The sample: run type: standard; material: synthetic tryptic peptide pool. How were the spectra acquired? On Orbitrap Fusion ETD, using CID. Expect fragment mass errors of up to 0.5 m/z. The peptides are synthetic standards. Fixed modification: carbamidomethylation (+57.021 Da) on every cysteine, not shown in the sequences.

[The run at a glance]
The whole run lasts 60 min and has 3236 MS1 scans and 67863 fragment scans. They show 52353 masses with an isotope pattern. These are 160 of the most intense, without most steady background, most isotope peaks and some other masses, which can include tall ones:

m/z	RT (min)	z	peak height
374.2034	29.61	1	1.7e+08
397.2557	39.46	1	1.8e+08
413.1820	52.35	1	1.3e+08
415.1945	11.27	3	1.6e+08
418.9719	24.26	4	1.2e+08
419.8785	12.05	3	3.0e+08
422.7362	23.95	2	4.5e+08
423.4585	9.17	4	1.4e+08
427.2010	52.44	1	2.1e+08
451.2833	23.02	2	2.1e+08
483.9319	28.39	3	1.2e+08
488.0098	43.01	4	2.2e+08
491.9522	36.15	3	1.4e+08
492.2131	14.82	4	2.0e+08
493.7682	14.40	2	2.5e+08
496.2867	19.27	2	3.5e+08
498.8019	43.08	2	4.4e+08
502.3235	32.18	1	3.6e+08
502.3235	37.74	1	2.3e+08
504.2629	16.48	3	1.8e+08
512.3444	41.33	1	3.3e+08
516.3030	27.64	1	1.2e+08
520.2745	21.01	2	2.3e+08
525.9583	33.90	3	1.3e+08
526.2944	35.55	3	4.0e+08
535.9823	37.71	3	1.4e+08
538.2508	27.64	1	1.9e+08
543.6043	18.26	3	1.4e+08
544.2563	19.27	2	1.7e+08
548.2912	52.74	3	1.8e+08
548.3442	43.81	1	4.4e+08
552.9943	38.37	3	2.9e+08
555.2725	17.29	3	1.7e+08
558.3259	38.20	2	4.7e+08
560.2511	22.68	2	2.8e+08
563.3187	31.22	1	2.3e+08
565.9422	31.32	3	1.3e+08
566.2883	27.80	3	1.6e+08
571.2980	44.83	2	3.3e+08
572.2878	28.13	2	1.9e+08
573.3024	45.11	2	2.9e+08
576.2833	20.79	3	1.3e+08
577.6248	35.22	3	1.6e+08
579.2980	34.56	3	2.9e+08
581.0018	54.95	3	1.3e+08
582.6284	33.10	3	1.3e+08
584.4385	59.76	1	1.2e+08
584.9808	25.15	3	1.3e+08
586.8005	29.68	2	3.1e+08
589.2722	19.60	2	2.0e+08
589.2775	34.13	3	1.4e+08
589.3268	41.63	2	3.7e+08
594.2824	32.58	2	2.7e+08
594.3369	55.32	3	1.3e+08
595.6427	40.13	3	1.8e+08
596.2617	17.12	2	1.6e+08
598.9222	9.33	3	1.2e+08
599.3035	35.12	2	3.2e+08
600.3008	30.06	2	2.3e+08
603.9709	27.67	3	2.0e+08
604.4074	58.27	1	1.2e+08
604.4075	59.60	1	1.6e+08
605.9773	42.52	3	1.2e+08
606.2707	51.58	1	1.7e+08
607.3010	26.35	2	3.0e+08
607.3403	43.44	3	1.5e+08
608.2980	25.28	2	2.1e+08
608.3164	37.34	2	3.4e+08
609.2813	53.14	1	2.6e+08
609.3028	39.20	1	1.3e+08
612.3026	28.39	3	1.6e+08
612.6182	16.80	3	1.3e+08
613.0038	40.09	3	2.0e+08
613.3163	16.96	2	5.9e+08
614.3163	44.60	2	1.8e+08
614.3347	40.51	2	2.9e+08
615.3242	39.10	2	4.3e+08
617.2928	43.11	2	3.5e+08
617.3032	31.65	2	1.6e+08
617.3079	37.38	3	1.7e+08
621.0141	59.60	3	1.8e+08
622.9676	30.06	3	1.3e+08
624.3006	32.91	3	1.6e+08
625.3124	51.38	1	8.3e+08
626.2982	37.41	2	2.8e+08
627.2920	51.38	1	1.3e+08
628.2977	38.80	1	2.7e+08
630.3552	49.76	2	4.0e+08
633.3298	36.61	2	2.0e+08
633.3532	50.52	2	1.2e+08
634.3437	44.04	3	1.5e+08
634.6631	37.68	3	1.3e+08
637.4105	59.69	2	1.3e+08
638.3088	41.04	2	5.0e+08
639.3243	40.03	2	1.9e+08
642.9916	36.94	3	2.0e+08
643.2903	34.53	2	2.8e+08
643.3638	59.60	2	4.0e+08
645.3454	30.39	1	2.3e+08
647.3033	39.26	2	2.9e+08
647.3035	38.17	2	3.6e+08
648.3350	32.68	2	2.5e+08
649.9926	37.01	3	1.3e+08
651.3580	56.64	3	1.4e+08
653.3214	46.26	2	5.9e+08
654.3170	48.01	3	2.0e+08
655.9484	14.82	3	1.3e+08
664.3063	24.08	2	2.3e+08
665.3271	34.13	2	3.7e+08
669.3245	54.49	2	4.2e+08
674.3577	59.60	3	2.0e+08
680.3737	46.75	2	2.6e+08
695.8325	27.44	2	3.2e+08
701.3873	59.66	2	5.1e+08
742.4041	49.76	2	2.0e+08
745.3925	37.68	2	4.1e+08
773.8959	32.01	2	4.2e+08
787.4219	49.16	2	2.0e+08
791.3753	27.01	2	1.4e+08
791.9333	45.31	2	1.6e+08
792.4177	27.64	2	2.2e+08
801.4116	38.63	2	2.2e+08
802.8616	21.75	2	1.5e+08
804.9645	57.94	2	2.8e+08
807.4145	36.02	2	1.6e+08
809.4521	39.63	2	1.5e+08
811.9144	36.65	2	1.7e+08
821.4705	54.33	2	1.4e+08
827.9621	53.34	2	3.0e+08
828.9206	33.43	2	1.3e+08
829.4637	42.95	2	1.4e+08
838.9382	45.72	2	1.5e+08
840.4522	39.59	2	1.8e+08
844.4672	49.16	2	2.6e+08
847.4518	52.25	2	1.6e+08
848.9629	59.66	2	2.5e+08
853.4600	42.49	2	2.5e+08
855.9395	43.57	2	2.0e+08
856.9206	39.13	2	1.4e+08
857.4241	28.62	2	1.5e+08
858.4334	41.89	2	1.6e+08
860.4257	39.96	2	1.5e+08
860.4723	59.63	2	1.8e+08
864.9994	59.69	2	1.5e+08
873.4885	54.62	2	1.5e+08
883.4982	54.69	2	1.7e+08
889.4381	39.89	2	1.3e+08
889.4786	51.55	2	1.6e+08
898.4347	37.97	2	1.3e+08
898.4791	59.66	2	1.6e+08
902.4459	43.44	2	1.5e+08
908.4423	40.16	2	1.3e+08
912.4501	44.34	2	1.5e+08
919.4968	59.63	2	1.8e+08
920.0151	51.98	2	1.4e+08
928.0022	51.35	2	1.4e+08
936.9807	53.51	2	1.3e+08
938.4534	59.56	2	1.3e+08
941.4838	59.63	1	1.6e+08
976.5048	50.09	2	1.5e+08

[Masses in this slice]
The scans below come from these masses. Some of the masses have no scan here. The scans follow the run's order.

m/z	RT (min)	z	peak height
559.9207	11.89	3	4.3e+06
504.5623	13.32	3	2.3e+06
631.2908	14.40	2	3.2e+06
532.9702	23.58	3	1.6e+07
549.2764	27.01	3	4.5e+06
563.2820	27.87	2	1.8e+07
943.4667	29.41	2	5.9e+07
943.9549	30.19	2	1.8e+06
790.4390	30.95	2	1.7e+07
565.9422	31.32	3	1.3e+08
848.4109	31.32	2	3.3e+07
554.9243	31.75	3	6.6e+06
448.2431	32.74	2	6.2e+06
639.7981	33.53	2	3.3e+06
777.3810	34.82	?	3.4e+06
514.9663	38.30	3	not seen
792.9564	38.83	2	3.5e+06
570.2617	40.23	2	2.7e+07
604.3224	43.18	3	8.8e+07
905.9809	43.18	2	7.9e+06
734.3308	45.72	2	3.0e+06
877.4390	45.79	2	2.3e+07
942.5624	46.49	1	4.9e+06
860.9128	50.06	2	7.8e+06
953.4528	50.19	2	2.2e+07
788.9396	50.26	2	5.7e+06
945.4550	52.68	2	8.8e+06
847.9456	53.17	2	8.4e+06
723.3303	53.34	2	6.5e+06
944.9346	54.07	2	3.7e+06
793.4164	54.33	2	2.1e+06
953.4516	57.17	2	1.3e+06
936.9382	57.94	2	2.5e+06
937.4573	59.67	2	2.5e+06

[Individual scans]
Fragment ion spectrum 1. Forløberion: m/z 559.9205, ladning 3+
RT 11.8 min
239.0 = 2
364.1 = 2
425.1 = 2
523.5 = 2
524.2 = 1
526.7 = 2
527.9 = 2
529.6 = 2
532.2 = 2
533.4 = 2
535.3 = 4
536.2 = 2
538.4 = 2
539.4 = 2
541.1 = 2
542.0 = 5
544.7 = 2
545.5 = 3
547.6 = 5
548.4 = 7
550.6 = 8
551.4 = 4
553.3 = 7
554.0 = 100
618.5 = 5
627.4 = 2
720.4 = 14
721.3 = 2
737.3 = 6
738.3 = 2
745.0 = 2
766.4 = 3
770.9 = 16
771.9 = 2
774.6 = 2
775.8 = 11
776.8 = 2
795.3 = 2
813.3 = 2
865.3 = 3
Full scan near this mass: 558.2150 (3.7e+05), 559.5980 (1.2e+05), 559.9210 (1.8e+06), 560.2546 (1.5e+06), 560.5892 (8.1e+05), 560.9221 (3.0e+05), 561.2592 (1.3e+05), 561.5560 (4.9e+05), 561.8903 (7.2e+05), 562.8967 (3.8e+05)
Peak assignments:
  737.3 y6
  865.3 y7 +K
  627.4 y10++ +QPY
  720.4 y12++ +GE
  770.9 y13++ +T
  239.0 b2 +HT
  553.3 b5 +GEQ
  813.3 b7 +PY
  766.4 b13++
  535.3 b5-H2O
  554.0 precursor-H2O+++
  738.3 y6 isotope
Peptide matches:
- HTGEQPYKCNVCGK | 98%

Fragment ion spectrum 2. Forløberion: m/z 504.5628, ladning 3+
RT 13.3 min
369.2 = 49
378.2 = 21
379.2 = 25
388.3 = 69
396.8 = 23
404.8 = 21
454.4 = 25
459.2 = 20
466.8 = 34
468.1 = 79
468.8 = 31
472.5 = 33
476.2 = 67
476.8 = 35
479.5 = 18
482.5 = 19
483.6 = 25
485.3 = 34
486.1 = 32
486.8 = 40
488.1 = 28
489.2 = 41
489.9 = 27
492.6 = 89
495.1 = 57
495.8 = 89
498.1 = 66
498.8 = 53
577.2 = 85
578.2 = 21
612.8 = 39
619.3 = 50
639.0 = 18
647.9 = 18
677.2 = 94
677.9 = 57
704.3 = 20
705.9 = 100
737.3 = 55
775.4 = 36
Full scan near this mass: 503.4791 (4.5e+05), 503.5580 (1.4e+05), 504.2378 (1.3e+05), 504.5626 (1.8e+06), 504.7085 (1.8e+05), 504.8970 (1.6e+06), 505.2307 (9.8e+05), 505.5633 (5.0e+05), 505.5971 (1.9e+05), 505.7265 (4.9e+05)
Peak assignments:
  378.2 y3 +CAK
  577.2 y5 +AQ
  737.3 y6 +C
  369.2 y6++
  404.8 y7++ +A
  612.8 y10++ +RPY
  677.2 y11++ +E
  705.9 y12++ +G
  704.3 b6
  775.4 b7 +A
  388.3 b7++
  468.1 b8++ +C
  647.9 b11++ +AQC
  488.1 y4-H2O
  379.2 b7-H2O++
  459.2 b8-H2O++
  639.0 b11-H2O++
  498.8 precursor-H2O+++
  578.2 y5 isotope
Peptide matches:
- TGERPYACAQCAK | 99%

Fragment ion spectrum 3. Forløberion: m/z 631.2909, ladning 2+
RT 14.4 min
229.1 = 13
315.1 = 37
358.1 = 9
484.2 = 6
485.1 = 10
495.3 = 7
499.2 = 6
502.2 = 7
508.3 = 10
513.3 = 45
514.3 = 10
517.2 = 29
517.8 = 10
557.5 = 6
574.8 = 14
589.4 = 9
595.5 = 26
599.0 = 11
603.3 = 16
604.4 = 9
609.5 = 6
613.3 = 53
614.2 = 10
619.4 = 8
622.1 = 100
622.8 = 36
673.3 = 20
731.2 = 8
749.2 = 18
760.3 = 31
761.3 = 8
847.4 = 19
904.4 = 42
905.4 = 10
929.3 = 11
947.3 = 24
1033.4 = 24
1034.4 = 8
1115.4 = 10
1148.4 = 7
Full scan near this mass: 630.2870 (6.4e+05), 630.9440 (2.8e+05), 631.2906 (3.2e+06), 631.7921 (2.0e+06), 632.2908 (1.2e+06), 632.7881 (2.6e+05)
Peak assignments:
  315.1 y3 +PAK
  513.3 y5 +PT
  673.3 y6 +C
  760.3 y7 +S
  847.4 y8 +S
  904.4 y9 +G
  1033.4 y10 +E
  517.2 y10++
  1148.4 y11 +D
  574.8 y11++
  229.1 b2 +LD
  358.1 b3 +E
  502.2 b5 +GS
  749.2 b7 +SC
  947.3 b9 +PT
  1115.4 b11 +PA
  495.3 y5-H2O
  508.3 y10-H2O++
  484.2 b5-H2O
  485.1 b5-NH3
  731.2 b7-H2O
  929.3 b9-H2O
  622.1 precursor-H2O++
  514.3 y5 isotope
  761.3 y7 isotope
  905.4 y9 isotope
  1034.4 y10 isotope
Peptide matches:
- LDEGSSCPTPAK | 99%

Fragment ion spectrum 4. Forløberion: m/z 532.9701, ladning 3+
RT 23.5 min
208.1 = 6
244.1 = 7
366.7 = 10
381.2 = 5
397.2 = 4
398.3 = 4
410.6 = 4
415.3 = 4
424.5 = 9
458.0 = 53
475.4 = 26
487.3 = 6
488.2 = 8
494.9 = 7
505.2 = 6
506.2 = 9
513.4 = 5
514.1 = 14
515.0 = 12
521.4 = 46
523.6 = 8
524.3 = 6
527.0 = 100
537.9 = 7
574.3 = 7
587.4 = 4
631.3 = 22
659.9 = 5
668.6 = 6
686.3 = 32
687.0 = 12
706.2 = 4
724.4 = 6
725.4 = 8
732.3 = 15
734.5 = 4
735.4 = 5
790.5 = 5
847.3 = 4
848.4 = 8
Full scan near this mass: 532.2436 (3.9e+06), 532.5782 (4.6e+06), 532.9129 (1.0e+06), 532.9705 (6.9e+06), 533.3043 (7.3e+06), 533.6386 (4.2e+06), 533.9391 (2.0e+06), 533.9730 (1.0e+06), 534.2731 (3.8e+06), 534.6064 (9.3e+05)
Peak assignments:
  244.1 y2 +PK
  574.3 y6
  631.3 y7 +G
  732.3 y8 +T
  366.7 y8++
  487.3 y10++ +KI
  537.9 y11++ +T
  587.4 y12++ +V
  686.3 y14++ +PT
  458.0 y14+++
  208.1 b2-H2O
  505.2 b5-H2O
  506.2 b5-NH3
  734.5 b7-H2O
  424.5 b8-H2O++
  724.4 a7
  527.0 precursor-H2O+++
Peptide matches:
- QPPTVTKITGGSSVPK | 99%

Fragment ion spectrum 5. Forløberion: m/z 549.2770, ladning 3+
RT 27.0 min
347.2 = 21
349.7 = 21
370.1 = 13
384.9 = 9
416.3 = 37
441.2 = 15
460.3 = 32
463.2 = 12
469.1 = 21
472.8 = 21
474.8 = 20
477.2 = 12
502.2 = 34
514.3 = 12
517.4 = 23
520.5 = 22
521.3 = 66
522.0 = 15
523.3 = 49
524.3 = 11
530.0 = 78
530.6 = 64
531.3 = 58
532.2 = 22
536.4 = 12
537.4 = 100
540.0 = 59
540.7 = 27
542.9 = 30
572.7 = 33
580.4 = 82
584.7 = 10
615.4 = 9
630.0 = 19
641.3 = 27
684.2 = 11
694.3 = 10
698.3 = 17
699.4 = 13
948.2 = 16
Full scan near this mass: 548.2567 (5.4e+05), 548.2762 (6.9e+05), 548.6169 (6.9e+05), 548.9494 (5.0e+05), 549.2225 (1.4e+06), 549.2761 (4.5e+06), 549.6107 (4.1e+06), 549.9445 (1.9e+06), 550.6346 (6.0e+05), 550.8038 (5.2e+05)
Peak assignments:
  347.2 y3 +GDR
  460.3 y4 +L
  416.3 y7++ +RSQ
  472.8 y8++ +L
  523.3 y9++ +T
  580.4 y10++ +N
  630.0 y11++ +V
  694.3 y12++ +E
  530.0 b9++
  370.1 b3-H2O
  469.1 b4-H2O
  684.2 b6-H2O
  477.2 b8-H2O++
  584.7 b10-H2O++
  641.3 b11-H2O++
Peptide matches:
- EEEVNTLRSQLGDR | 99%

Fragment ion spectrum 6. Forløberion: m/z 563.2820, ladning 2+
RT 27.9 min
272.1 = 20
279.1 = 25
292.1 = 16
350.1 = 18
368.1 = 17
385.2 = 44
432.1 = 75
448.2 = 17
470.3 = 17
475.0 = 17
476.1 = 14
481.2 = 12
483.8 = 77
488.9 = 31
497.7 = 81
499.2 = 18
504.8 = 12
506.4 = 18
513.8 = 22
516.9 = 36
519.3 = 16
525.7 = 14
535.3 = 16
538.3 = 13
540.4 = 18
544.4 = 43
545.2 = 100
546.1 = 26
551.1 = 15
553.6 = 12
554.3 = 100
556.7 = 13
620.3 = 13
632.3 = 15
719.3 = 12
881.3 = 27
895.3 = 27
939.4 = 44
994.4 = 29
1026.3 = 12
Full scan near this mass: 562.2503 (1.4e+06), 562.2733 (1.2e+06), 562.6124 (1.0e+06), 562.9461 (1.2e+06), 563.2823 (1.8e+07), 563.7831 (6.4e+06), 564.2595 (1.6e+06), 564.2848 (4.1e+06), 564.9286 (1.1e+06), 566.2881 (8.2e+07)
Peak assignments:
  939.4 y9
  470.3 y9++
  1026.3 y10 +S
  513.8 y10++
  881.3 b9
  994.4 b10 +L
  497.7 b10++
  620.3 b7-NH3
  488.9 y4 or b10-H2O++
  554.3 precursor-H2O++
Peptide matches:
- VSGGQAHEDLL | 90%

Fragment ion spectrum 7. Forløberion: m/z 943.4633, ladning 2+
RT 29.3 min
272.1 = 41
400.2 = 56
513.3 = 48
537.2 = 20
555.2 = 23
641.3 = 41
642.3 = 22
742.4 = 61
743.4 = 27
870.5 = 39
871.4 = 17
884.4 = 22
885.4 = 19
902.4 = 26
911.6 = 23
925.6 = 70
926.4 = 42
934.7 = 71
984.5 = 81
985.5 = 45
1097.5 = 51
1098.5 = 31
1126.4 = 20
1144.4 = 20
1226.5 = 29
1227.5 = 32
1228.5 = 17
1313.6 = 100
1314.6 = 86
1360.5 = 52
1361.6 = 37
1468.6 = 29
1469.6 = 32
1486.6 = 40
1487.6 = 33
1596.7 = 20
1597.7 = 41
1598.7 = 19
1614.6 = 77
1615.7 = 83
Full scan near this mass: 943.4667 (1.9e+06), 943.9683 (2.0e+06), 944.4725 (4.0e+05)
Peak assignments:
  272.1 y2 +PR
  400.2 y3 +Q
  513.3 y4 +L
  641.3 y5 +Q
  742.4 y6 +T
  870.5 y7 +Q
  984.5 y8 +N
  1097.5 y9 +L
  1226.5 y10 +E
  1313.6 y11 +S
  902.4 b8
  1144.4 b10 +NQ
  1486.6 b13 +TQL
  1614.6 b14 +Q
  555.2 b5-H2O
  884.4 b8-H2O
  1126.4 b10-H2O
  1227.5 b11-H2O
  1468.6 b13-H2O
  1469.6 b13-NH3
  1596.7 b14-H2O
  1597.7 b14-NH3
  934.7 precursor-H2O++
  743.4 y6 isotope
  871.4 y7 isotope
  985.5 y8 isotope
  1098.5 y9 isotope
  1228.5 b11-H2O isotope
  1314.6 y11 isotope
  1487.6 b13 isotope
  1598.7 b14-NH3 isotope
  1615.7 b14 isotope
Peptide matches:
- ENETVSELNQTQLQPR | 99%

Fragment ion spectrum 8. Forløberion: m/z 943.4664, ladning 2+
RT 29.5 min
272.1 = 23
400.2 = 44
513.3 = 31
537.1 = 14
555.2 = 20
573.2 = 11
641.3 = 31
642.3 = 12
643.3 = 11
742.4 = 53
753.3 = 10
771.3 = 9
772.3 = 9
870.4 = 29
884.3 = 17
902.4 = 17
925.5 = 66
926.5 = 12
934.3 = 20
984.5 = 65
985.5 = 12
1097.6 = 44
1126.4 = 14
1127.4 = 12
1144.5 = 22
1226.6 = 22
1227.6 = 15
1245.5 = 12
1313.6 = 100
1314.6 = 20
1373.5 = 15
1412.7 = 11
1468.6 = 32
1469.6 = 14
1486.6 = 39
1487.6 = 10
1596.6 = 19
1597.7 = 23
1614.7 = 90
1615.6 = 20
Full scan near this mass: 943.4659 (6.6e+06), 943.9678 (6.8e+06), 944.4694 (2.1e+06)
Same precursor as scan 7 and at about the same time. Shared peaks include that scan's y4, y5, y6, y7, y8, y9, y10 and y11.
Peak assignments:
  272.1 y2 +PR
  400.2 y3 +Q
  513.3 y4 +L
  641.3 y5 +Q
  742.4 y6 +T
  870.4 y7 +Q
  984.5 y8 +N
  1097.6 y9 +L
  1226.6 y10 +E
  1313.6 y11 +S
  1412.7 y12 +V
  573.2 b5
  902.4 b8 +SEL
  1144.5 b10 +NQ
  1245.5 b11 +T
  1373.5 b12 +Q
  1486.6 b13 +L
  1614.7 b14 +Q
  555.2 b5-H2O
  771.3 b7-H2O
  884.3 b8-H2O
  1126.4 b10-H2O
  1468.6 b13-H2O
  1596.6 b14-H2O
  1597.7 b14-NH3
  934.3 precursor-H2O++
  985.5 y8 isotope
  1227.6 y10 isotope
  1314.6 y11 isotope
  1487.6 b13 isotope
  1615.6 b14 isotope
Peptide matches:
- ENETVSELNQTQLQPR | 99%

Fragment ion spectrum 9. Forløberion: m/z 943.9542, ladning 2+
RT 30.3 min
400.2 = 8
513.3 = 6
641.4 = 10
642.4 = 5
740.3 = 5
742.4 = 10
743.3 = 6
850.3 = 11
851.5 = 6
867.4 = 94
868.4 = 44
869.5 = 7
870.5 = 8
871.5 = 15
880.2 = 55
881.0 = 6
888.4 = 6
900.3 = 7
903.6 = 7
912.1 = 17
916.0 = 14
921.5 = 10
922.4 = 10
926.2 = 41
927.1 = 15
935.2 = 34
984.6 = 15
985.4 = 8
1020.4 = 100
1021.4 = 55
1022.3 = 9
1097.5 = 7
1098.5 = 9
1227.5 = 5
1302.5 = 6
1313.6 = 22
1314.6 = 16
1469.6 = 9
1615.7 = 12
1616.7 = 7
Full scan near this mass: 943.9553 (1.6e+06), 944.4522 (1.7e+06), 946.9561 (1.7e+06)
Peak assignments:
  400.2 y3 +QPR
  513.3 y4 +L
  641.4 y5 +Q
  742.4 y6 +T
  870.5 y7 +Q
  1098.5 y9 +LN[Deamidated]
  1227.5 y10 +E
  1314.6 y11 +S
  1615.7 b14
  1469.6 b13-H2O
  935.2 precursor-H2O++
  743.3 y6 isotope
  1616.7 b14 isotope
Peptide matches:
- ENETVSELN[Deamidated]QTQLQPR | 25%
- EN[Deamidated]ETVSELNQTQLQPR | 25%
- ENETVSELNQ[Deamidated]TQLQPR | 15%
- another sequence or form | 35%
Localization is not certain.

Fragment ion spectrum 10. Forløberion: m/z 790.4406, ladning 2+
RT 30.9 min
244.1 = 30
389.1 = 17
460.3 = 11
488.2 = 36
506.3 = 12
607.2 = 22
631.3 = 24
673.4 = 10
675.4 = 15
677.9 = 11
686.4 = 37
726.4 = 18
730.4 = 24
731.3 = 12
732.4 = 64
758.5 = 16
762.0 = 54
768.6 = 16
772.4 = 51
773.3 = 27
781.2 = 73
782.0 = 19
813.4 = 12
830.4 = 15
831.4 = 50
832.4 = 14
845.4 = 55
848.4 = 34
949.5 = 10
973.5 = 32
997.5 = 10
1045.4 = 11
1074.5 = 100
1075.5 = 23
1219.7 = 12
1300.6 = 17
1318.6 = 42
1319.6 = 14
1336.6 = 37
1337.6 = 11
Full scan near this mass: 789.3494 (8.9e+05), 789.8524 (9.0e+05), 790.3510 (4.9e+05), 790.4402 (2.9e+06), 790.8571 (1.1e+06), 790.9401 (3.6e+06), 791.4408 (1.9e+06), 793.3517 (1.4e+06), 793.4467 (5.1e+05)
Compared with scan 4, the neutral mass is about 17.02 Da lighter. Recurring here: that scan's y2, y7, y8 and y14++.
Peak assignments:
  244.1 y2 +PK
  631.3 y7
  732.4 y8 +T
  845.4 y9 +I
  973.5 y10 +K
  1074.5 y11 +T
  686.4 y14++ +PTV
  506.3 b5
  607.2 b6 +T
  848.4 b8 +KI
  949.5 b9 +T
  1336.6 b14
  389.1 b4-H2O
  488.2 b5-H2O
  830.4 b8-H2O
  831.4 b8-NH3
  1045.4 b11-H2O
  1219.7 b13-H2O
  1318.6 b14-H2O
  781.2 precursor-H2O++
  832.4 b8-NH3 isotope
  1075.5 y11 isotope
  1319.6 b14-H2O isotope
  1337.6 b14 isotope
Peptide matches:
- [Gln->pyro-Glu]-QPPTVTKITGGSSVPK | 90%

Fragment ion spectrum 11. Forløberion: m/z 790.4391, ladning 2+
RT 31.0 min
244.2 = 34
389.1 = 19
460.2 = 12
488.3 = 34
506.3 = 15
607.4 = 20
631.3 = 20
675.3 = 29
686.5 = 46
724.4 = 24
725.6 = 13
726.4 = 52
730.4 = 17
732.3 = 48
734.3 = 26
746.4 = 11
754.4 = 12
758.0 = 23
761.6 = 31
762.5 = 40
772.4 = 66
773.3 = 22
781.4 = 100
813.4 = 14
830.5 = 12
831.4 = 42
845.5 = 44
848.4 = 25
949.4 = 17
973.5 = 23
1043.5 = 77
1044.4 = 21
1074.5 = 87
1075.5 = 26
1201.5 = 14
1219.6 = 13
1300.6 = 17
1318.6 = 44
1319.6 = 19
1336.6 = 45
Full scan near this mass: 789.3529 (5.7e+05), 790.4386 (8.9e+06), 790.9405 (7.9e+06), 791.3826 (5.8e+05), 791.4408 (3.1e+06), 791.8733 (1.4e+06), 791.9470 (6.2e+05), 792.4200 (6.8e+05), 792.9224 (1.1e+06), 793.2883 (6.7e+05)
Same precursor as scan 10 and at about the same time. Shared peaks include that scan's b14, y2, y7, y8, y9, y10, y11 and y14++.
Peak assignments:
  244.2 y2 +PK
  631.3 y7
  732.3 y8 +T
  845.5 y9 +I
  973.5 y10 +K
  1074.5 y11 +T
  686.5 y14++ +PTV
  506.3 b5
  607.4 b6 +T
  848.4 b8 +KI
  949.4 b9 +T
  1336.6 b14
  389.1 b4-H2O
  488.3 b5-H2O
  830.5 b8-H2O
  831.4 b8-NH3
  1219.6 b13-H2O
  1318.6 b14-H2O
  781.4 precursor-H2O++
  1075.5 y11 isotope
Peptide matches:
- [Gln->pyro-Glu]-QPPTVTKITGGSSVPK | 90%

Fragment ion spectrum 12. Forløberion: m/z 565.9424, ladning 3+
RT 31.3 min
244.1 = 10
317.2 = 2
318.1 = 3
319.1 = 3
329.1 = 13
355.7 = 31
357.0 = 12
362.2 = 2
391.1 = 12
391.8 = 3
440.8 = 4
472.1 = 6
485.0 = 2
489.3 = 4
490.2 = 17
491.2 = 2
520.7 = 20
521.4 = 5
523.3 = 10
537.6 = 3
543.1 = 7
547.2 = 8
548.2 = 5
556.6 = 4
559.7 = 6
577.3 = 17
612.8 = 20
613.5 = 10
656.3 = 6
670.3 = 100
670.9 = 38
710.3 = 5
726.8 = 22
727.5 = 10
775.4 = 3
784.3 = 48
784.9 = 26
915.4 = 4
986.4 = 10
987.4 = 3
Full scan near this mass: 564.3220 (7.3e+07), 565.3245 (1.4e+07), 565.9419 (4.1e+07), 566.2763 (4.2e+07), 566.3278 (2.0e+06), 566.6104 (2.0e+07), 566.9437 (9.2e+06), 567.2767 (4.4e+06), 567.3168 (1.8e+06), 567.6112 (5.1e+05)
Peak assignments:
  710.3 y6
  355.7 y6++
  391.1 y7++ +A
  440.8 y8++ +V
  520.7 y9++ +C
  577.3 y10++ +L
  612.8 y11++ +A
  670.3 y12++ +D
  726.8 y13++ +I
  784.3 y14++ +D
  523.3 y14+++
  244.1 b3 +GAD
  357.0 b4 +I
  472.1 b5 +D
  543.1 b6 +A
  656.3 b7 +L
  915.4 b9 +CV
  986.4 b10 +A
  775.4 y14-H2O++
  329.1 a4
  987.4 b10 isotope
Peptide matches:
- GADIDALCVAPSHVDR | 99%

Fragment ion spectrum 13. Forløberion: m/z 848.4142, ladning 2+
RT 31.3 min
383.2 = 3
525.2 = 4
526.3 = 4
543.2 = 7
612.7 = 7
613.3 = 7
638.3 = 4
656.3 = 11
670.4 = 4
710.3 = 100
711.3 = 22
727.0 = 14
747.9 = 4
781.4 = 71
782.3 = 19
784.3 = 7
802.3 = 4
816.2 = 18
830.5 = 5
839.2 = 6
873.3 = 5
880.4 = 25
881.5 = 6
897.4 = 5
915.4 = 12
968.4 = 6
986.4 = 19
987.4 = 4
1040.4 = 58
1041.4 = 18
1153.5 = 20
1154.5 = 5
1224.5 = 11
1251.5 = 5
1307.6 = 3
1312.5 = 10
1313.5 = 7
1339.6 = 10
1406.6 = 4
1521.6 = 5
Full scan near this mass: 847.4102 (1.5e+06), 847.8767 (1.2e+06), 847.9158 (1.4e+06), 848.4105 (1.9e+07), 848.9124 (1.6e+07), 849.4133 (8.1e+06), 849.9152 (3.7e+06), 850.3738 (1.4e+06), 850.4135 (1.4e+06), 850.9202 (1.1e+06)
Same neutral mass as scan 12, at another charge and at about the same time. Shared peaks include scan 12's b6, b7, b9, b10, y6, y12++, y13++ and y14++.
Peak assignments:
  526.3 y4
  613.3 y5 +S
  710.3 y6 +P
  781.4 y7 +A
  880.4 y8 +V
  1040.4 y9 +C
  1153.5 y10 +L
  1224.5 y11 +A
  1339.6 y12 +D
  670.4 y12++
  727.0 y13++ +I
  784.3 y14++ +D
  543.2 b6
  656.3 b7 +L
  816.2 b8 +C
  915.4 b9 +V
  986.4 b10 +A
  1307.6 b13 +PSH
  1406.6 b14 +V
  1521.6 b15 +D
  525.2 b6-H2O
  638.3 b7-H2O
  897.4 b9-H2O
  968.4 b10-H2O
  711.3 y6 isotope
  782.3 y7 isotope
  881.5 y8 isotope
  987.4 b10 isotope
  1041.4 y9 isotope
  1154.5 y10 isotope
Peptide matches:
- GADIDALCVAPSHVDR | 99%

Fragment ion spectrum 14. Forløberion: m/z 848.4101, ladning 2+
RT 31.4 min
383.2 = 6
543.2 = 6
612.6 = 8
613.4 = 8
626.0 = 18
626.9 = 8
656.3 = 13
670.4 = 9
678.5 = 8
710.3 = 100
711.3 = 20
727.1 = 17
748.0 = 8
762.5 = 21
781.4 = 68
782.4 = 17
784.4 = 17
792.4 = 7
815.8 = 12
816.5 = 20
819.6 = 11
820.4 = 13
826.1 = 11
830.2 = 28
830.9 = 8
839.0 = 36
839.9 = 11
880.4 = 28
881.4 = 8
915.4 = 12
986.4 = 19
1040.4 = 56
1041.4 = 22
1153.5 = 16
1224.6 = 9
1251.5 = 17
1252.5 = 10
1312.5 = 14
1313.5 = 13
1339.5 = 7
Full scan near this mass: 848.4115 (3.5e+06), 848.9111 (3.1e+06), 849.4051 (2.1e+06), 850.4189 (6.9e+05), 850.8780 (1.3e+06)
The same neutral mass as scan 12, at another charge and at about the same time. Recurring here: scan 12's b6, b7, b9, b10, y6, y12++, y13++ and y14++.
Peak assignments:
  613.4 y5
  710.3 y6 +P
  781.4 y7 +A
  880.4 y8 +V
  1040.4 y9 +C
  1153.5 y10 +L
  1224.6 y11 +A
  1339.5 y12 +D
  670.4 y12++
  727.1 y13++ +I
  784.4 y14++ +D
  820.4 y15++ +A
  543.2 b6
  656.3 b7 +L
  915.4 b9 +CV
  986.4 b10 +A
  839.0 precursor-H2O++
  711.3 y6 isotope
  782.4 y7 isotope
  881.4 y8 isotope
  1041.4 y9 isotope
Peptide matches:
- GADIDALCVAPSHVDR | 99%

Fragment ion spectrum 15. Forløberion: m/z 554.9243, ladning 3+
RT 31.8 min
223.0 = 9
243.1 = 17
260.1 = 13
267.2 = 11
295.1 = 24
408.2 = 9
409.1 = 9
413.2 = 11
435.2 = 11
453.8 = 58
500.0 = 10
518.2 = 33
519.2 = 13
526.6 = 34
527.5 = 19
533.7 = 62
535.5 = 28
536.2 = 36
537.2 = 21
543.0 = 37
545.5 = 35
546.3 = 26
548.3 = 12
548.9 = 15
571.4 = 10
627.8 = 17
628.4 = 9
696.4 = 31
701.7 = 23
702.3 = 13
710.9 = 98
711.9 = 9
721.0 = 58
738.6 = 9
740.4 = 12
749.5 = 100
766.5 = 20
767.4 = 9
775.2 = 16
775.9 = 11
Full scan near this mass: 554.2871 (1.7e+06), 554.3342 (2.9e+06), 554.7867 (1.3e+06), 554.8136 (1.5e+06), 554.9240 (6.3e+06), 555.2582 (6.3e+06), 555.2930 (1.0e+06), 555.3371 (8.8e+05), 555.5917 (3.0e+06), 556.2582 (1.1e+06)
Peak assignments:
  223.0 y2 +GM[Oxidation]
  409.1 y4 +GE
  710.9 y12++
  775.2 y13++ +E
  243.1 b2 +IE
  571.4 b9++
  627.8 b10++ +I
  721.0 b12++ +GE
  749.5 b13++ +G
  740.4 b13-H2O++
Peptide matches:
- IESYLHNHFIGEGM[Oxidation] | 90%

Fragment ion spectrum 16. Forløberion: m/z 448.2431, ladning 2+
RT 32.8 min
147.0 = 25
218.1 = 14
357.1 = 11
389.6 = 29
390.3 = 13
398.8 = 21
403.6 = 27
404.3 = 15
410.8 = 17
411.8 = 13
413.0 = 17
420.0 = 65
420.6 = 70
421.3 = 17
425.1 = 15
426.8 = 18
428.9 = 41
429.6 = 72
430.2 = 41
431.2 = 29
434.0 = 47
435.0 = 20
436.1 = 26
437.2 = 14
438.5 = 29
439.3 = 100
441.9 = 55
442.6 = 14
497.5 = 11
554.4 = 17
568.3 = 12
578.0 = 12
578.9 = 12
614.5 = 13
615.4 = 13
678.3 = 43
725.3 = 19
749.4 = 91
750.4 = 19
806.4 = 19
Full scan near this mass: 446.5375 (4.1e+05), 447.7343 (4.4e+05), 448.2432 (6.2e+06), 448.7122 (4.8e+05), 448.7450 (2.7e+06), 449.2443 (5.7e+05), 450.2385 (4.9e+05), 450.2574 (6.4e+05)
Peak assignments:
  147.0 y2 +GA
  218.1 y3 +A
  725.3 y7
  398.8 y8++ +A
  421.3 b4
  678.3 b6 +WA
  749.4 b7 +A
  806.4 b8 +G
  439.3 precursor-H2O++
  750.4 b7 isotope
Peptide matches:
- VALHWAAGA | 99%

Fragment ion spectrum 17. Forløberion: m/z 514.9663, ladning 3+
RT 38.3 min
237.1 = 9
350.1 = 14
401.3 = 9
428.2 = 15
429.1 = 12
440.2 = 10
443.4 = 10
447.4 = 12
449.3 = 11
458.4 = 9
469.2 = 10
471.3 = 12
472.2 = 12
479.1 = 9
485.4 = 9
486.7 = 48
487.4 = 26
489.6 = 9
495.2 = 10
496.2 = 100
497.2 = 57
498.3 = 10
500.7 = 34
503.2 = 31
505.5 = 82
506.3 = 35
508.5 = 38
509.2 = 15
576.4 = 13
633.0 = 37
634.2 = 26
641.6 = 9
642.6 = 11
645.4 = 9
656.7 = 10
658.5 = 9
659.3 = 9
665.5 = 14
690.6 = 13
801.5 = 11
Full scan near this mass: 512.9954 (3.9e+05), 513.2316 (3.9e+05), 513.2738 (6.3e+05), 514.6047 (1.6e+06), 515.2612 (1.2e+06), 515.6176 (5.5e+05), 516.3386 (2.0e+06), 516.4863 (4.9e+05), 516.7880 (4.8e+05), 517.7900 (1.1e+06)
Peak assignments: nothing assigned
Peptide matches: no confident match

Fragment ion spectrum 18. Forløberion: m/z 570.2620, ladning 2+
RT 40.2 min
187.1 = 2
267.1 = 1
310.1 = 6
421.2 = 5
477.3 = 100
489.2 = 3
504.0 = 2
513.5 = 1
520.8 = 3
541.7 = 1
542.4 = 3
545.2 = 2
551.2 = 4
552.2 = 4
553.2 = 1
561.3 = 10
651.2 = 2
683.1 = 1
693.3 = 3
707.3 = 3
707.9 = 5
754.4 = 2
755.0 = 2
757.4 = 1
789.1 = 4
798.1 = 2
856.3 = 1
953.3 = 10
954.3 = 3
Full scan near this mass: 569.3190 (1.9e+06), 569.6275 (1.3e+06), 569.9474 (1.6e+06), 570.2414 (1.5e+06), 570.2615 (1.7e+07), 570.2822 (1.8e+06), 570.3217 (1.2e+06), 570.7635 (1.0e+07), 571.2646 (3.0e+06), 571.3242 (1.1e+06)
Peak assignments:
  489.2 y4
  693.3 y6 +GF
  953.3 y8 +PY
  477.3 y8++
  520.8 y9++ +S
  651.2 b6
  561.3 precursor-H2O++
  954.3 y8 isotope
Peptide matches:
- VSPYGFFAHD | 99%

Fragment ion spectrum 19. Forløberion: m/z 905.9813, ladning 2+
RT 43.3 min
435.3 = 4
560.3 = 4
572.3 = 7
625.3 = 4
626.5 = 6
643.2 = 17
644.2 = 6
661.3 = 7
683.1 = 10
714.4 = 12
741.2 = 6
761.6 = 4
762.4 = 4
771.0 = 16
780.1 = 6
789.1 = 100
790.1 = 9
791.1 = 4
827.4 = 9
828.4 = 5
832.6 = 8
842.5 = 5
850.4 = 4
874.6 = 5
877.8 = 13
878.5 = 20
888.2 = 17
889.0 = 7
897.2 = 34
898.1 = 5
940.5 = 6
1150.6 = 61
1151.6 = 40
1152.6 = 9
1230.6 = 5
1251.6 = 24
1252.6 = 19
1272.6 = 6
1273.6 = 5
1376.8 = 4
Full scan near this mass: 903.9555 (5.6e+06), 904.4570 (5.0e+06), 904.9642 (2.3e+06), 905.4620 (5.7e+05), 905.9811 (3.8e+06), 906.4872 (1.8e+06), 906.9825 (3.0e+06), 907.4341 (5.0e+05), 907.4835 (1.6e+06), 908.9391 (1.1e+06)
Peak assignments:
  435.3 y3 +CQK
  572.3 y4 +H
  714.4 y6 +AA
  827.4 y7 +L
  940.5 y8 +I
  1150.6 y10 +PI
  1251.6 y11 +T
  626.5 y11++
  683.1 y12++ +I
  789.1 y14++ +PD
  832.6 y15++ +S
  560.3 b5
  661.3 b6 +T
  1376.8 b13
  625.3 y5-H2O
  643.2 y5 or b6-H2O
  897.2 precursor-H2O++
  828.4 y7 isotope
  1151.6 y10 isotope
  1252.6 y11 isotope
Peptide matches:
- FSPDITPIILAAHCQK | 99%

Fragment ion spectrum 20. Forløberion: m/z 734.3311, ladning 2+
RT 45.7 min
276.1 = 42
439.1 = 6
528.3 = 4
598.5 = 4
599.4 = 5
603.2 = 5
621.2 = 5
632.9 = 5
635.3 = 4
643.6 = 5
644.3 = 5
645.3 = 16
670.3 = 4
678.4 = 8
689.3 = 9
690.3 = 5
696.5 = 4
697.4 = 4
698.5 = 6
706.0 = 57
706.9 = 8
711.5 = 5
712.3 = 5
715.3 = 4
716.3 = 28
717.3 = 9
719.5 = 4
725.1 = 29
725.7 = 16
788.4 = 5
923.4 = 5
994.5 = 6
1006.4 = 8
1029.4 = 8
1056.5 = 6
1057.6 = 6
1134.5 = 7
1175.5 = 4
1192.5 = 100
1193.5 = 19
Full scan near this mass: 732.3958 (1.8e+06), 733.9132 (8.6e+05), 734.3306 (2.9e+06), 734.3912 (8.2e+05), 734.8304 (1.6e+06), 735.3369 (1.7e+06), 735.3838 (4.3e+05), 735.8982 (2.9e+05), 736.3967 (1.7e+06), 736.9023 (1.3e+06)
Peak assignments:
  276.1 y2 +PC
  439.1 y3 +Y
  689.3 y5 +HI
  788.4 y6 +V
  1006.4 y8 +SM
  1134.5 y9 +Q
  1029.4 b8
  1192.5 b9 +Y
  645.3 b10++ +P
  1175.5 b9-NH3
  725.1 precursor-H2O++
  690.3 y5 isotope
  1193.5 b9 isotope
Peptide matches:
- WFQSMVHIYPC | 99%

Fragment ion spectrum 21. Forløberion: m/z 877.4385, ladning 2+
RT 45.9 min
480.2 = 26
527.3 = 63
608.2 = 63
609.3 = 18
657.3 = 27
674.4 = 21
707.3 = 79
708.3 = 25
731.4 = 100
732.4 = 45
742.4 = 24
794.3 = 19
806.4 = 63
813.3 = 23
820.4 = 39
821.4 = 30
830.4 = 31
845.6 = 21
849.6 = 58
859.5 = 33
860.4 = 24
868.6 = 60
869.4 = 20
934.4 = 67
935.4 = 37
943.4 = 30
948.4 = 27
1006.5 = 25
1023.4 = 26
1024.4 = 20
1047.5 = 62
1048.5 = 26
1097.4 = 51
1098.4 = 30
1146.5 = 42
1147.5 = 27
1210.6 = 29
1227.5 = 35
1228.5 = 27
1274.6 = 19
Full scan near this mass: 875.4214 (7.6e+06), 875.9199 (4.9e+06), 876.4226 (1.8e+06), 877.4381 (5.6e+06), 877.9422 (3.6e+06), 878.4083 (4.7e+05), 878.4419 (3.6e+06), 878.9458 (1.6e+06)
Peak assignments:
  480.2 y4
  608.2 y5 +Q
  707.3 y6 +V
  806.4 y7 +V
  934.4 y9 +GA
  1097.4 y10 +Y
  1210.6 y11 +L
  657.3 b6
  820.4 b7 +Y
  948.4 b9 +GA
  1047.5 b10 +V
  1146.5 b11 +V
  1274.6 b12 +Q
  527.3 b5-NH3
  868.6 precursor-H2O++
  609.3 y5 isotope
  708.3 y6 isotope
  935.4 y9 isotope
  1048.5 b10 isotope
  1098.4 y10 isotope
  1147.5 b11 isotope
Peptide matches:
- AAWSQLYGAVVQAM[Oxidation]SR | 90%

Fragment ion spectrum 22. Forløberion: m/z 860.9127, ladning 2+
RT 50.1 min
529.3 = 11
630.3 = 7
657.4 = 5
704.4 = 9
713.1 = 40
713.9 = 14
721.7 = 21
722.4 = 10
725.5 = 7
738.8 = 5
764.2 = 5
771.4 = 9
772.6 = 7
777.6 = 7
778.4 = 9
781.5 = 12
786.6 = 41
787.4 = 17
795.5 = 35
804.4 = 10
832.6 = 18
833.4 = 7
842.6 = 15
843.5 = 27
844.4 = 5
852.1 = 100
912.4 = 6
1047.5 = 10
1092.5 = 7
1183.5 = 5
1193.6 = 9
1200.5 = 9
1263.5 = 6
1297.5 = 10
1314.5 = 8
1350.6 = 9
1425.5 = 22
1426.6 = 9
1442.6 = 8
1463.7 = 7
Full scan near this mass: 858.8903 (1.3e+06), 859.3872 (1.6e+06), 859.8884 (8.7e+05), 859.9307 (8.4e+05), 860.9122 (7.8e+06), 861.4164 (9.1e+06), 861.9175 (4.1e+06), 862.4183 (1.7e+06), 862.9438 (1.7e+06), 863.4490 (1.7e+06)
Peak assignments:
  771.4 y6
  1047.5 y8 +FE
  1263.5 y10 +SE
  1350.6 y11 +S
  1463.7 y12 +L
  1200.5 b10
  1314.5 b11 +N
  1442.6 b12 +Q
  721.7 b12++
  795.5 b13++ +F
  657.4 b6-NH3
  1183.5 b10-NH3
  1297.5 b11-NH3
  1425.5 b12-NH3
  852.1 precursor-H2O++
  1426.6 b12-NH3 isotope
Peptide matches:
- QELSSEFEHLNQFL | 99%

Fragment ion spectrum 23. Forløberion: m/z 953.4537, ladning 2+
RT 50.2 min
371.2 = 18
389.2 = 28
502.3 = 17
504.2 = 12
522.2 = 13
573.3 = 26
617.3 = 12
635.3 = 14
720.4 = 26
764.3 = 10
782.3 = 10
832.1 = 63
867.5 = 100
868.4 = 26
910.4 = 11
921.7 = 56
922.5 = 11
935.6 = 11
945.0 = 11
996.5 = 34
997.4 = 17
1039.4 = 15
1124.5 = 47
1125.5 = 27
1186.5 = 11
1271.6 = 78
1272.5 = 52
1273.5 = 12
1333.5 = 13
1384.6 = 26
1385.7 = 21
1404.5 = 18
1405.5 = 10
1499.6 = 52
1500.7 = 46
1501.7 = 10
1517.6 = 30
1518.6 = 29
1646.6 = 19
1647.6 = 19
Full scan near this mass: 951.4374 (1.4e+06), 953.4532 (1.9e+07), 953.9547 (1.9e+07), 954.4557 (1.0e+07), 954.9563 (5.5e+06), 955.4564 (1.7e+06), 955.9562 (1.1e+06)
Peak assignments:
  502.3 y4
  573.3 y5 +A
  720.4 y6 +M[Oxidation]
  996.5 y8 +EF
  1124.5 y9 +Q
  1271.6 y10 +M[Oxidation]
  1384.6 y11 +I
  1499.6 y12 +D
  832.1 y13++ +Y
  522.2 b5
  635.3 b6 +I
  782.3 b7 +M[Oxidation]
  910.4 b8 +Q
  1039.4 b9 +E
  1186.5 b10 +F
  1333.5 b11 +M[Oxidation]
  1404.5 b12 +A
  1517.6 b13 +L
  1646.6 b14 +E
  371.2 y3-H2O
  504.2 b5-H2O
  617.3 b6-H2O
  764.3 b7-H2O
  389.2 y3 or b4-H2O
  867.5 y7 or y14++
  997.4 y8 isotope
  1125.5 y9 isotope
  1272.5 y10 isotope
  1385.7 y11 isotope
  1405.5 b12 isotope
  1500.7 y12 isotope
  1518.6 b13 isotope
  1647.6 b14 isotope
Peptide matches:
- TAAYDIM[Oxidation]QEFM[Oxidation]ALELK | 99%

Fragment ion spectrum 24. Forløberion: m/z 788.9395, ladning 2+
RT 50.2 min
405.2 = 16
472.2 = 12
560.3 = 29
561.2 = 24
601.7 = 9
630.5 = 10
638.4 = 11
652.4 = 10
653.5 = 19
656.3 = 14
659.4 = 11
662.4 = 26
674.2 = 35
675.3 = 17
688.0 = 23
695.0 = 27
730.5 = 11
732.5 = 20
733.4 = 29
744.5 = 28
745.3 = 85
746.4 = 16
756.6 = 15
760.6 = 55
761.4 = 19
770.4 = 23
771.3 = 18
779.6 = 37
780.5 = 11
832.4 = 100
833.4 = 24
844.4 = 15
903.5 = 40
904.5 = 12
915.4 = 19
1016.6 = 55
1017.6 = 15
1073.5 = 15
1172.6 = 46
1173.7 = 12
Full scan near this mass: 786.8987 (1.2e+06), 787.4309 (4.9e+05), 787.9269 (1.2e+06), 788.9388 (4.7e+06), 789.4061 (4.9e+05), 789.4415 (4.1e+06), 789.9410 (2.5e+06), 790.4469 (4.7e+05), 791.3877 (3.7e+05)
Peak assignments:
  405.2 y4
  561.2 y6 +GV
  674.2 y7 +L
  745.3 y8 +A
  844.4 y9 +V
  915.4 y10 +A
  732.5 y15++
  662.4 b6
  733.4 b7 +A
  832.4 b8 +V
  903.5 b9 +A
  1016.6 b10 +L
  1073.5 b11 +G
  1172.6 b12 +V
  744.5 b15++ +EGE
  656.3 y7-H2O
  779.6 precursor-H2O++
  675.3 y7 isotope
  746.4 y8 isotope
  833.4 b8 isotope
  904.5 b9 isotope
  1017.6 b10 isotope
  1173.7 b12 isotope
Peptide matches:
- IAHNIIAVALGVEGEA | 99%

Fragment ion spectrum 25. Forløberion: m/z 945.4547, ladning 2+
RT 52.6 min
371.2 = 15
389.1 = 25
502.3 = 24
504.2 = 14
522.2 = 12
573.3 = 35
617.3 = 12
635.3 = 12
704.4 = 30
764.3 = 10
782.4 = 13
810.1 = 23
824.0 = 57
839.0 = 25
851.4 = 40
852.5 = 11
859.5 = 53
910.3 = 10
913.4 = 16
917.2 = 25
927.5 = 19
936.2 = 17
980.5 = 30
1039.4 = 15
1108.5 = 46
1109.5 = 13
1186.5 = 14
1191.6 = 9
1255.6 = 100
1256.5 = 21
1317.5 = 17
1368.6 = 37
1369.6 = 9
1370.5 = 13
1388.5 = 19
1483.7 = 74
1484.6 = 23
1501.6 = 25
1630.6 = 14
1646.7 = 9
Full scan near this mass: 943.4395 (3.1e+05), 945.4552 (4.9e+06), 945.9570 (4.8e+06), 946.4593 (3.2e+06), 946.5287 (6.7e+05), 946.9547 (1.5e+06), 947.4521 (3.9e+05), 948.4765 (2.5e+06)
Compared with scan 23, this peptide measures about 16.00 Da lighter. Shared peaks include that scan's b5, b6, b7, b8, b9, b10, y4 and y5. Moved by the same mass: scan 23's b11 to 1317.5, b12 to 1388.5, b13 to 1501.6, b14 to 1630.6, y6 to 704.4.
Peak assignments:
  502.3 y4
  573.3 y5 +A
  704.4 y6 +M
  851.4 y7 +F
  980.5 y8 +E
  1108.5 y9 +Q
  1255.6 y10 +M[Oxidation]
  1368.6 y11 +I
  1483.7 y12 +D
  1646.7 y13 +Y
  824.0 y13++
  859.5 y14++ +A
  522.2 b5
  635.3 b6 +I
  782.4 b7 +M[Oxidation]
  910.3 b8 +Q
  1039.4 b9 +E
  1186.5 b10 +F
  1317.5 b11 +M
  1388.5 b12 +A
  1501.6 b13 +L
  1630.6 b14 +E
  371.2 y3-H2O
  504.2 b5-H2O
  617.3 b6-H2O
  764.3 b7-H2O
  1370.5 b12-H2O
  389.1 b4-H2O or y3
  936.2 precursor-H2O++
  852.5 y7 isotope
  1109.5 y9 isotope
  1256.5 y10 isotope
  1369.6 y11 isotope
Peptide matches:
- TAAYDIM[Oxidation]QEFMALELK | 99%

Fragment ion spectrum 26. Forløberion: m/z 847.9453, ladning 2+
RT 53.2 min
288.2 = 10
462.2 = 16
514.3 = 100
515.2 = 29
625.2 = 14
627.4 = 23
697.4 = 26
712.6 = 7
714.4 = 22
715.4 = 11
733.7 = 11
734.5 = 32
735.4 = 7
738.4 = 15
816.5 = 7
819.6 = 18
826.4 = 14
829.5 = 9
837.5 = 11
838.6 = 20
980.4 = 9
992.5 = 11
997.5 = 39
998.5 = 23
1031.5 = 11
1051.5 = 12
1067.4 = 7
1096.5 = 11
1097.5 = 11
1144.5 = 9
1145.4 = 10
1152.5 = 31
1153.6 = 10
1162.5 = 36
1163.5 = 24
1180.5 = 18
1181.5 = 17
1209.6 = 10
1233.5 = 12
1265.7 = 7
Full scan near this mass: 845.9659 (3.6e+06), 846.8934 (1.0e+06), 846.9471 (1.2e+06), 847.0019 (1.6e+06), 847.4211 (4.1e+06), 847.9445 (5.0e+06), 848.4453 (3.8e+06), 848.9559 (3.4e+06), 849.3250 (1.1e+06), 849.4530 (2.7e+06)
Peak assignments:
  462.2 y4
  625.2 y5 +Y
  738.4 y6 +L
  837.5 y7 +V
  1051.5 y9 +DV
  1152.5 y10 +T
  1265.7 y11 +I
  697.4 y12++ +Q
  1233.5 b11
  627.4 b6-NH3
  1153.6 y10 isotope
Peptide matches:
- SVDQITDVVLYSLDK | 99%

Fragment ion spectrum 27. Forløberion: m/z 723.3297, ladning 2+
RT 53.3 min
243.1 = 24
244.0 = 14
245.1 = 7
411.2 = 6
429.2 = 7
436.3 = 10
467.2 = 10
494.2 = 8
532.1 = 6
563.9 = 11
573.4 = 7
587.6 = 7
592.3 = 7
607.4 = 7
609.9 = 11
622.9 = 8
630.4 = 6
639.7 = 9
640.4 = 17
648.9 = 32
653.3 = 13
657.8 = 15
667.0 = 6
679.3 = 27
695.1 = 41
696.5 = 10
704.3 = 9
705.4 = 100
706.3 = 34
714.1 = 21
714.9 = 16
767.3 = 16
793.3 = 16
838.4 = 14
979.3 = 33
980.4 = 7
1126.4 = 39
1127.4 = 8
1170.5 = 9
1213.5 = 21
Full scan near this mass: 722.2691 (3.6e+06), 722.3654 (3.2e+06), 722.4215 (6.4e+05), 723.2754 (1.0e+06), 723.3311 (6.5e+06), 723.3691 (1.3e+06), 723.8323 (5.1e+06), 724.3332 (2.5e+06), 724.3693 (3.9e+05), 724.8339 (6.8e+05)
Peak assignments:
  467.2 y4
  653.3 y5 +W
  767.3 y6 +N
  1170.5 y10
  532.1 b5
  679.3 b6 +F
  793.3 b7 +N
  979.3 b8 +W
  1126.4 b9 +F
  563.9 b9++
  1213.5 b10 +S
  607.4 b10++
  657.8 b11++ +T
  648.9 b11-H2O++
  714.1 precursor-H2O++
  980.4 b8 isotope
  1127.4 b9 isotope
Peptide matches:
- DCGKAFNWFSTL | 99%

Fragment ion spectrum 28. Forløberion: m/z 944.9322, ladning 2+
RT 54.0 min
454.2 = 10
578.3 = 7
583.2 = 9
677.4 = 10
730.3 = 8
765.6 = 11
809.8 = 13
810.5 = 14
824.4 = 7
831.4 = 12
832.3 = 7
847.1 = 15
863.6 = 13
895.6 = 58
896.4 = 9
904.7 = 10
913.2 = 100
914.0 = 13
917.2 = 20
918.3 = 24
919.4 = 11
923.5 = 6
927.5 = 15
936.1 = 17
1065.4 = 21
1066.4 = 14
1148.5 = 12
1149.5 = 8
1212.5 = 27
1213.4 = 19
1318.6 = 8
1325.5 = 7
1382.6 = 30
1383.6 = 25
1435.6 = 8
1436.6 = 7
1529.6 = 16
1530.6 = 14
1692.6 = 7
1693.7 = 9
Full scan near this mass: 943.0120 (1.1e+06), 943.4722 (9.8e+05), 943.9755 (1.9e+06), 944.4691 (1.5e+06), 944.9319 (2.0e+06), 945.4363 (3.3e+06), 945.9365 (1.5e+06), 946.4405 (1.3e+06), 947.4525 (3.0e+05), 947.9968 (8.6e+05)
Peak assignments:
  454.2 y3 +FCK
  583.2 y4 +E
  730.3 y5 +F
  831.4 y6 +T
  918.3 y7 +S
  1065.4 y8 +F
  1212.5 y9 +M[Oxidation]
  1325.5 y10 +I
  1382.6 y11 +G
  1529.6 y12 +F
  765.6 y12++
  1692.6 y13 +Y
  847.1 y13++
  895.6 y14++ +P
  677.4 b6
  824.4 b7 +M[Oxidation]
  1435.6 b12
  936.1 precursor-H2O++
  832.3 y6 isotope
  919.4 y7 isotope
  1066.4 y8 isotope
  1213.4 y9 isotope
  1383.6 y11 isotope
  1436.6 b12 isotope
  1530.6 y12 isotope
Peptide matches:
- VPYFGIM[Oxidation]FSTFEFCK | 99%

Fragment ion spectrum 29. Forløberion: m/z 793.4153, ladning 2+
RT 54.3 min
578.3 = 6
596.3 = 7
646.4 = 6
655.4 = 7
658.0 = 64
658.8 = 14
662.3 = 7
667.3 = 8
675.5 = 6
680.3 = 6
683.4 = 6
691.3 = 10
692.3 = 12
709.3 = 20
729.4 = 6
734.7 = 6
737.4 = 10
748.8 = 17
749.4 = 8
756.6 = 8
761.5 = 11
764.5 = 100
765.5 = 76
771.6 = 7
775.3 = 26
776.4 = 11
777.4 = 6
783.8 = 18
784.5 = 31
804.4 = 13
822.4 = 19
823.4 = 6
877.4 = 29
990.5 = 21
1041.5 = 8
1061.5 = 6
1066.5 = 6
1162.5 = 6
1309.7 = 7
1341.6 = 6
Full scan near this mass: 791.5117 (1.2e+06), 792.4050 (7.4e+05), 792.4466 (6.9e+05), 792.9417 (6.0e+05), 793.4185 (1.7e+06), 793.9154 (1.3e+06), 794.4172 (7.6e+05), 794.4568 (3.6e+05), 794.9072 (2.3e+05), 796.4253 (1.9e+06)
Peak assignments:
  667.3 y6
  764.5 y7 +P
  877.4 y8 +L
  990.5 y9 +L
  1061.5 y10 +A
  1162.5 y11 +T
  1309.7 y12 +F
  655.4 y12++
  596.3 b5
  709.3 b6 +L
  822.4 b7 +L
  748.8 b13++
  646.4 y12-H2O++
  578.3 b5-H2O
  691.3 b6-H2O
  804.4 b7-H2O
  692.3 b12++ or b6-NH3
  784.5 precursor-H2O++
  823.4 b7 isotope
Peptide matches:
- YLFTALLPHDPDLA | 99%

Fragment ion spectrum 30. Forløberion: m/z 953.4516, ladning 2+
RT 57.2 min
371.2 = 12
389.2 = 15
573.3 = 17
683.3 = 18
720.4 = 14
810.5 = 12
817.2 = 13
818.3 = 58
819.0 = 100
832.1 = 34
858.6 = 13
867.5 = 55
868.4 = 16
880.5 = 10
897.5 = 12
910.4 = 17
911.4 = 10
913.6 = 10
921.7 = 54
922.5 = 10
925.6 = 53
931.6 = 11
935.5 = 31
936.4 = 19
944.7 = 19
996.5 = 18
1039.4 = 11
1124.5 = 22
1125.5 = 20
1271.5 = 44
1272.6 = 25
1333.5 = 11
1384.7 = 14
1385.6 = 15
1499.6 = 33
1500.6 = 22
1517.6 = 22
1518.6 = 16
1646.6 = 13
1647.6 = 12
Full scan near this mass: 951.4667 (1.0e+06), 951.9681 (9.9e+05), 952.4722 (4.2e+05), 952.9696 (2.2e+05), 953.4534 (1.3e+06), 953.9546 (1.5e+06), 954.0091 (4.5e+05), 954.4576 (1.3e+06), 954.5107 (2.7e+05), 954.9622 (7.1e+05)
Same precursor as scan 23, but 7 min later. Shared peaks include that scan's y5, y6, y8, y9, y10, y11, y12 and y13++.
Peak assignments:
  389.2 y3 +ELK
  573.3 y5 +AL
  720.4 y6 +M[Oxidation]
  996.5 y8 +EF
  1124.5 y9 +Q
  1271.5 y10 +M[Oxidation]
  1384.7 y11 +I
  1499.6 y12 +D
  832.1 y13++ +Y
  910.4 b8
  1039.4 b9 +E
  1333.5 b11 +FM[Oxidation]
  1517.6 b13 +AL
  1646.6 b14 +E
  371.2 y3-H2O
  858.6 y14-H2O++
  867.5 y7 or y14++
  944.7 precursor-H2O++
  911.4 b8 isotope
  1125.5 y9 isotope
  1272.6 y10 isotope
  1385.6 y11 isotope
  1518.6 b13 isotope
  1647.6 b14 isotope
Peptide matches:
- TAAYDIM[Oxidation]QEFM[Oxidation]ALELK | 99%

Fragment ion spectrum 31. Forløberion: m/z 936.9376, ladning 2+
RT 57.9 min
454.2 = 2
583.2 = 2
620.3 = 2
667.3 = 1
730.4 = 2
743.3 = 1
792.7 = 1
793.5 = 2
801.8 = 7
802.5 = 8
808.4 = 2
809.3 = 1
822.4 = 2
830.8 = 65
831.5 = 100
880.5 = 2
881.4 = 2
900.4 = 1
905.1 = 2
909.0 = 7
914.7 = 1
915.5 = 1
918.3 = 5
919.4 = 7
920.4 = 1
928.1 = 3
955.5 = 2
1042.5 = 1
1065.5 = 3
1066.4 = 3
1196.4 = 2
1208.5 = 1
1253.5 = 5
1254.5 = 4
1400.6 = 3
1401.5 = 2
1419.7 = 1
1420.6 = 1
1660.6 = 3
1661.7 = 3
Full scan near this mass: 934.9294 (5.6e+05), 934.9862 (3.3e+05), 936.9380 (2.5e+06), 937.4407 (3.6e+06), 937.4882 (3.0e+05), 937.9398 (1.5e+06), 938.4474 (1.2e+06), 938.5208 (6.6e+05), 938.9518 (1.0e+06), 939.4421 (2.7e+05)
Against scan 28, the neutral mass is about 15.99 Da lighter. Shared peaks include that scan's y3, y4, y5, y6, y7 and y8.
Peak assignments:
  454.2 y3 +FCK
  583.2 y4 +E
  730.4 y5 +F
  831.5 y6 +T
  918.3 y7 +S
  1065.5 y8 +F
  1042.5 b9
  928.1 precursor-H2O++
  1066.4 y8 isotope
Peptide matches:
- VPYFGIMFSTFEFCK | 95%

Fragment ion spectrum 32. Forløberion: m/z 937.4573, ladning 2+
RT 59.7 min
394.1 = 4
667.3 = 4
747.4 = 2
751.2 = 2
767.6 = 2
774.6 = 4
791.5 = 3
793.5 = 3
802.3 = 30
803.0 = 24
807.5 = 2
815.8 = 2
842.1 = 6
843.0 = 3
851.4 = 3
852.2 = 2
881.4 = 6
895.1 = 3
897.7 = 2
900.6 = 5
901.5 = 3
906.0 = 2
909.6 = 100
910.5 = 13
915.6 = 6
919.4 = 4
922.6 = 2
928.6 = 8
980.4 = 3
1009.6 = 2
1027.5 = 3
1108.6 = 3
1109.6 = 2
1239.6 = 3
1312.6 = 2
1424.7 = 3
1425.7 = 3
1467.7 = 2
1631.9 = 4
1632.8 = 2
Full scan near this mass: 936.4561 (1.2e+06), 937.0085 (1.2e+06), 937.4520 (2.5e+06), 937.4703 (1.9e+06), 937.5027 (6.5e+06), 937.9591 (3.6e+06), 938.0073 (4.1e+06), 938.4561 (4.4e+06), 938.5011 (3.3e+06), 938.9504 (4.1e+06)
Compared with scan 25, this peptide measures about 15.99 Da lighter. Shared peaks include that scan's y7, y8 and y9. Shifted by that mass, divided by the ion's charge: that scan's y10 to 1239.6, y13++ to 815.8.
Peak assignments:
  851.4 y7
  980.4 y8 +E
  1108.6 y9 +Q
  1239.6 y10 +M
  815.8 y13++ +YDI
  928.6 precursor-H2O++
  1109.6 y9 isotope
Peptide matches:
- TAAYDIMQEFMALELK | 90%

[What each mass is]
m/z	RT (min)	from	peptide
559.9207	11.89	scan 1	HTGEQPYKCNVCGK
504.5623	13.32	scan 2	TGERPYACAQCAK
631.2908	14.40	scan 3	LDEGSSCPTPAK
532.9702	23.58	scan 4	QPPTVTKITGGSSVPK
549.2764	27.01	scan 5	EEEVNTLRSQLGDR
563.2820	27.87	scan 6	VSGGQAHEDLL
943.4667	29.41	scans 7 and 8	ENETVSELNQTQLQPR
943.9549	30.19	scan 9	ENETVSELN[Deamidated]QTQLQPR (only a guess)
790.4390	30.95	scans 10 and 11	[Gln->pyro-Glu]-QPPTVTKITGGSSVPK
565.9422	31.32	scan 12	GADIDALCVAPSHVDR
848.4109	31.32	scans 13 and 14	GADIDALCVAPSHVDR
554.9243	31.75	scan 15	IESYLHNHFIGEGM[Oxidation]
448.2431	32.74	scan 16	VALHWAAGA
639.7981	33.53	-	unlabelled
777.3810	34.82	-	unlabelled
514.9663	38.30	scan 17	unlabelled
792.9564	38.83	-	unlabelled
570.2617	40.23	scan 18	VSPYGFFAHD
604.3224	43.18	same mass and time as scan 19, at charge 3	FSPDITPIILAAHCQK
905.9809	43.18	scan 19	FSPDITPIILAAHCQK
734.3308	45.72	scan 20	WFQSMVHIYPC
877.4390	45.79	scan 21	AAWSQLYGAVVQAM[Oxidation]SR
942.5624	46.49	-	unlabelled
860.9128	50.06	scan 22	QELSSEFEHLNQFL
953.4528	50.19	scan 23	TAAYDIM[Oxidation]QEFM[Oxidation]ALELK
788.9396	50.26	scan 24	IAHNIIAVALGVEGEA
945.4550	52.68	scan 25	TAAYDIM[Oxidation]QEFMALELK
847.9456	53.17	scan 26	SVDQITDVVLYSLDK
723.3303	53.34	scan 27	DCGKAFNWFSTL
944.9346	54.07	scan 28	VPYFGIM[Oxidation]FSTFEFCK
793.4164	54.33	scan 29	YLFTALLPHDPDLA
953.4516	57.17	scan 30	TAAYDIM[Oxidation]QEFM[Oxidation]ALELK
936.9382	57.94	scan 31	VPYFGIMFSTFEFCK
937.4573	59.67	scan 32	TAAYDIMQEFMALELK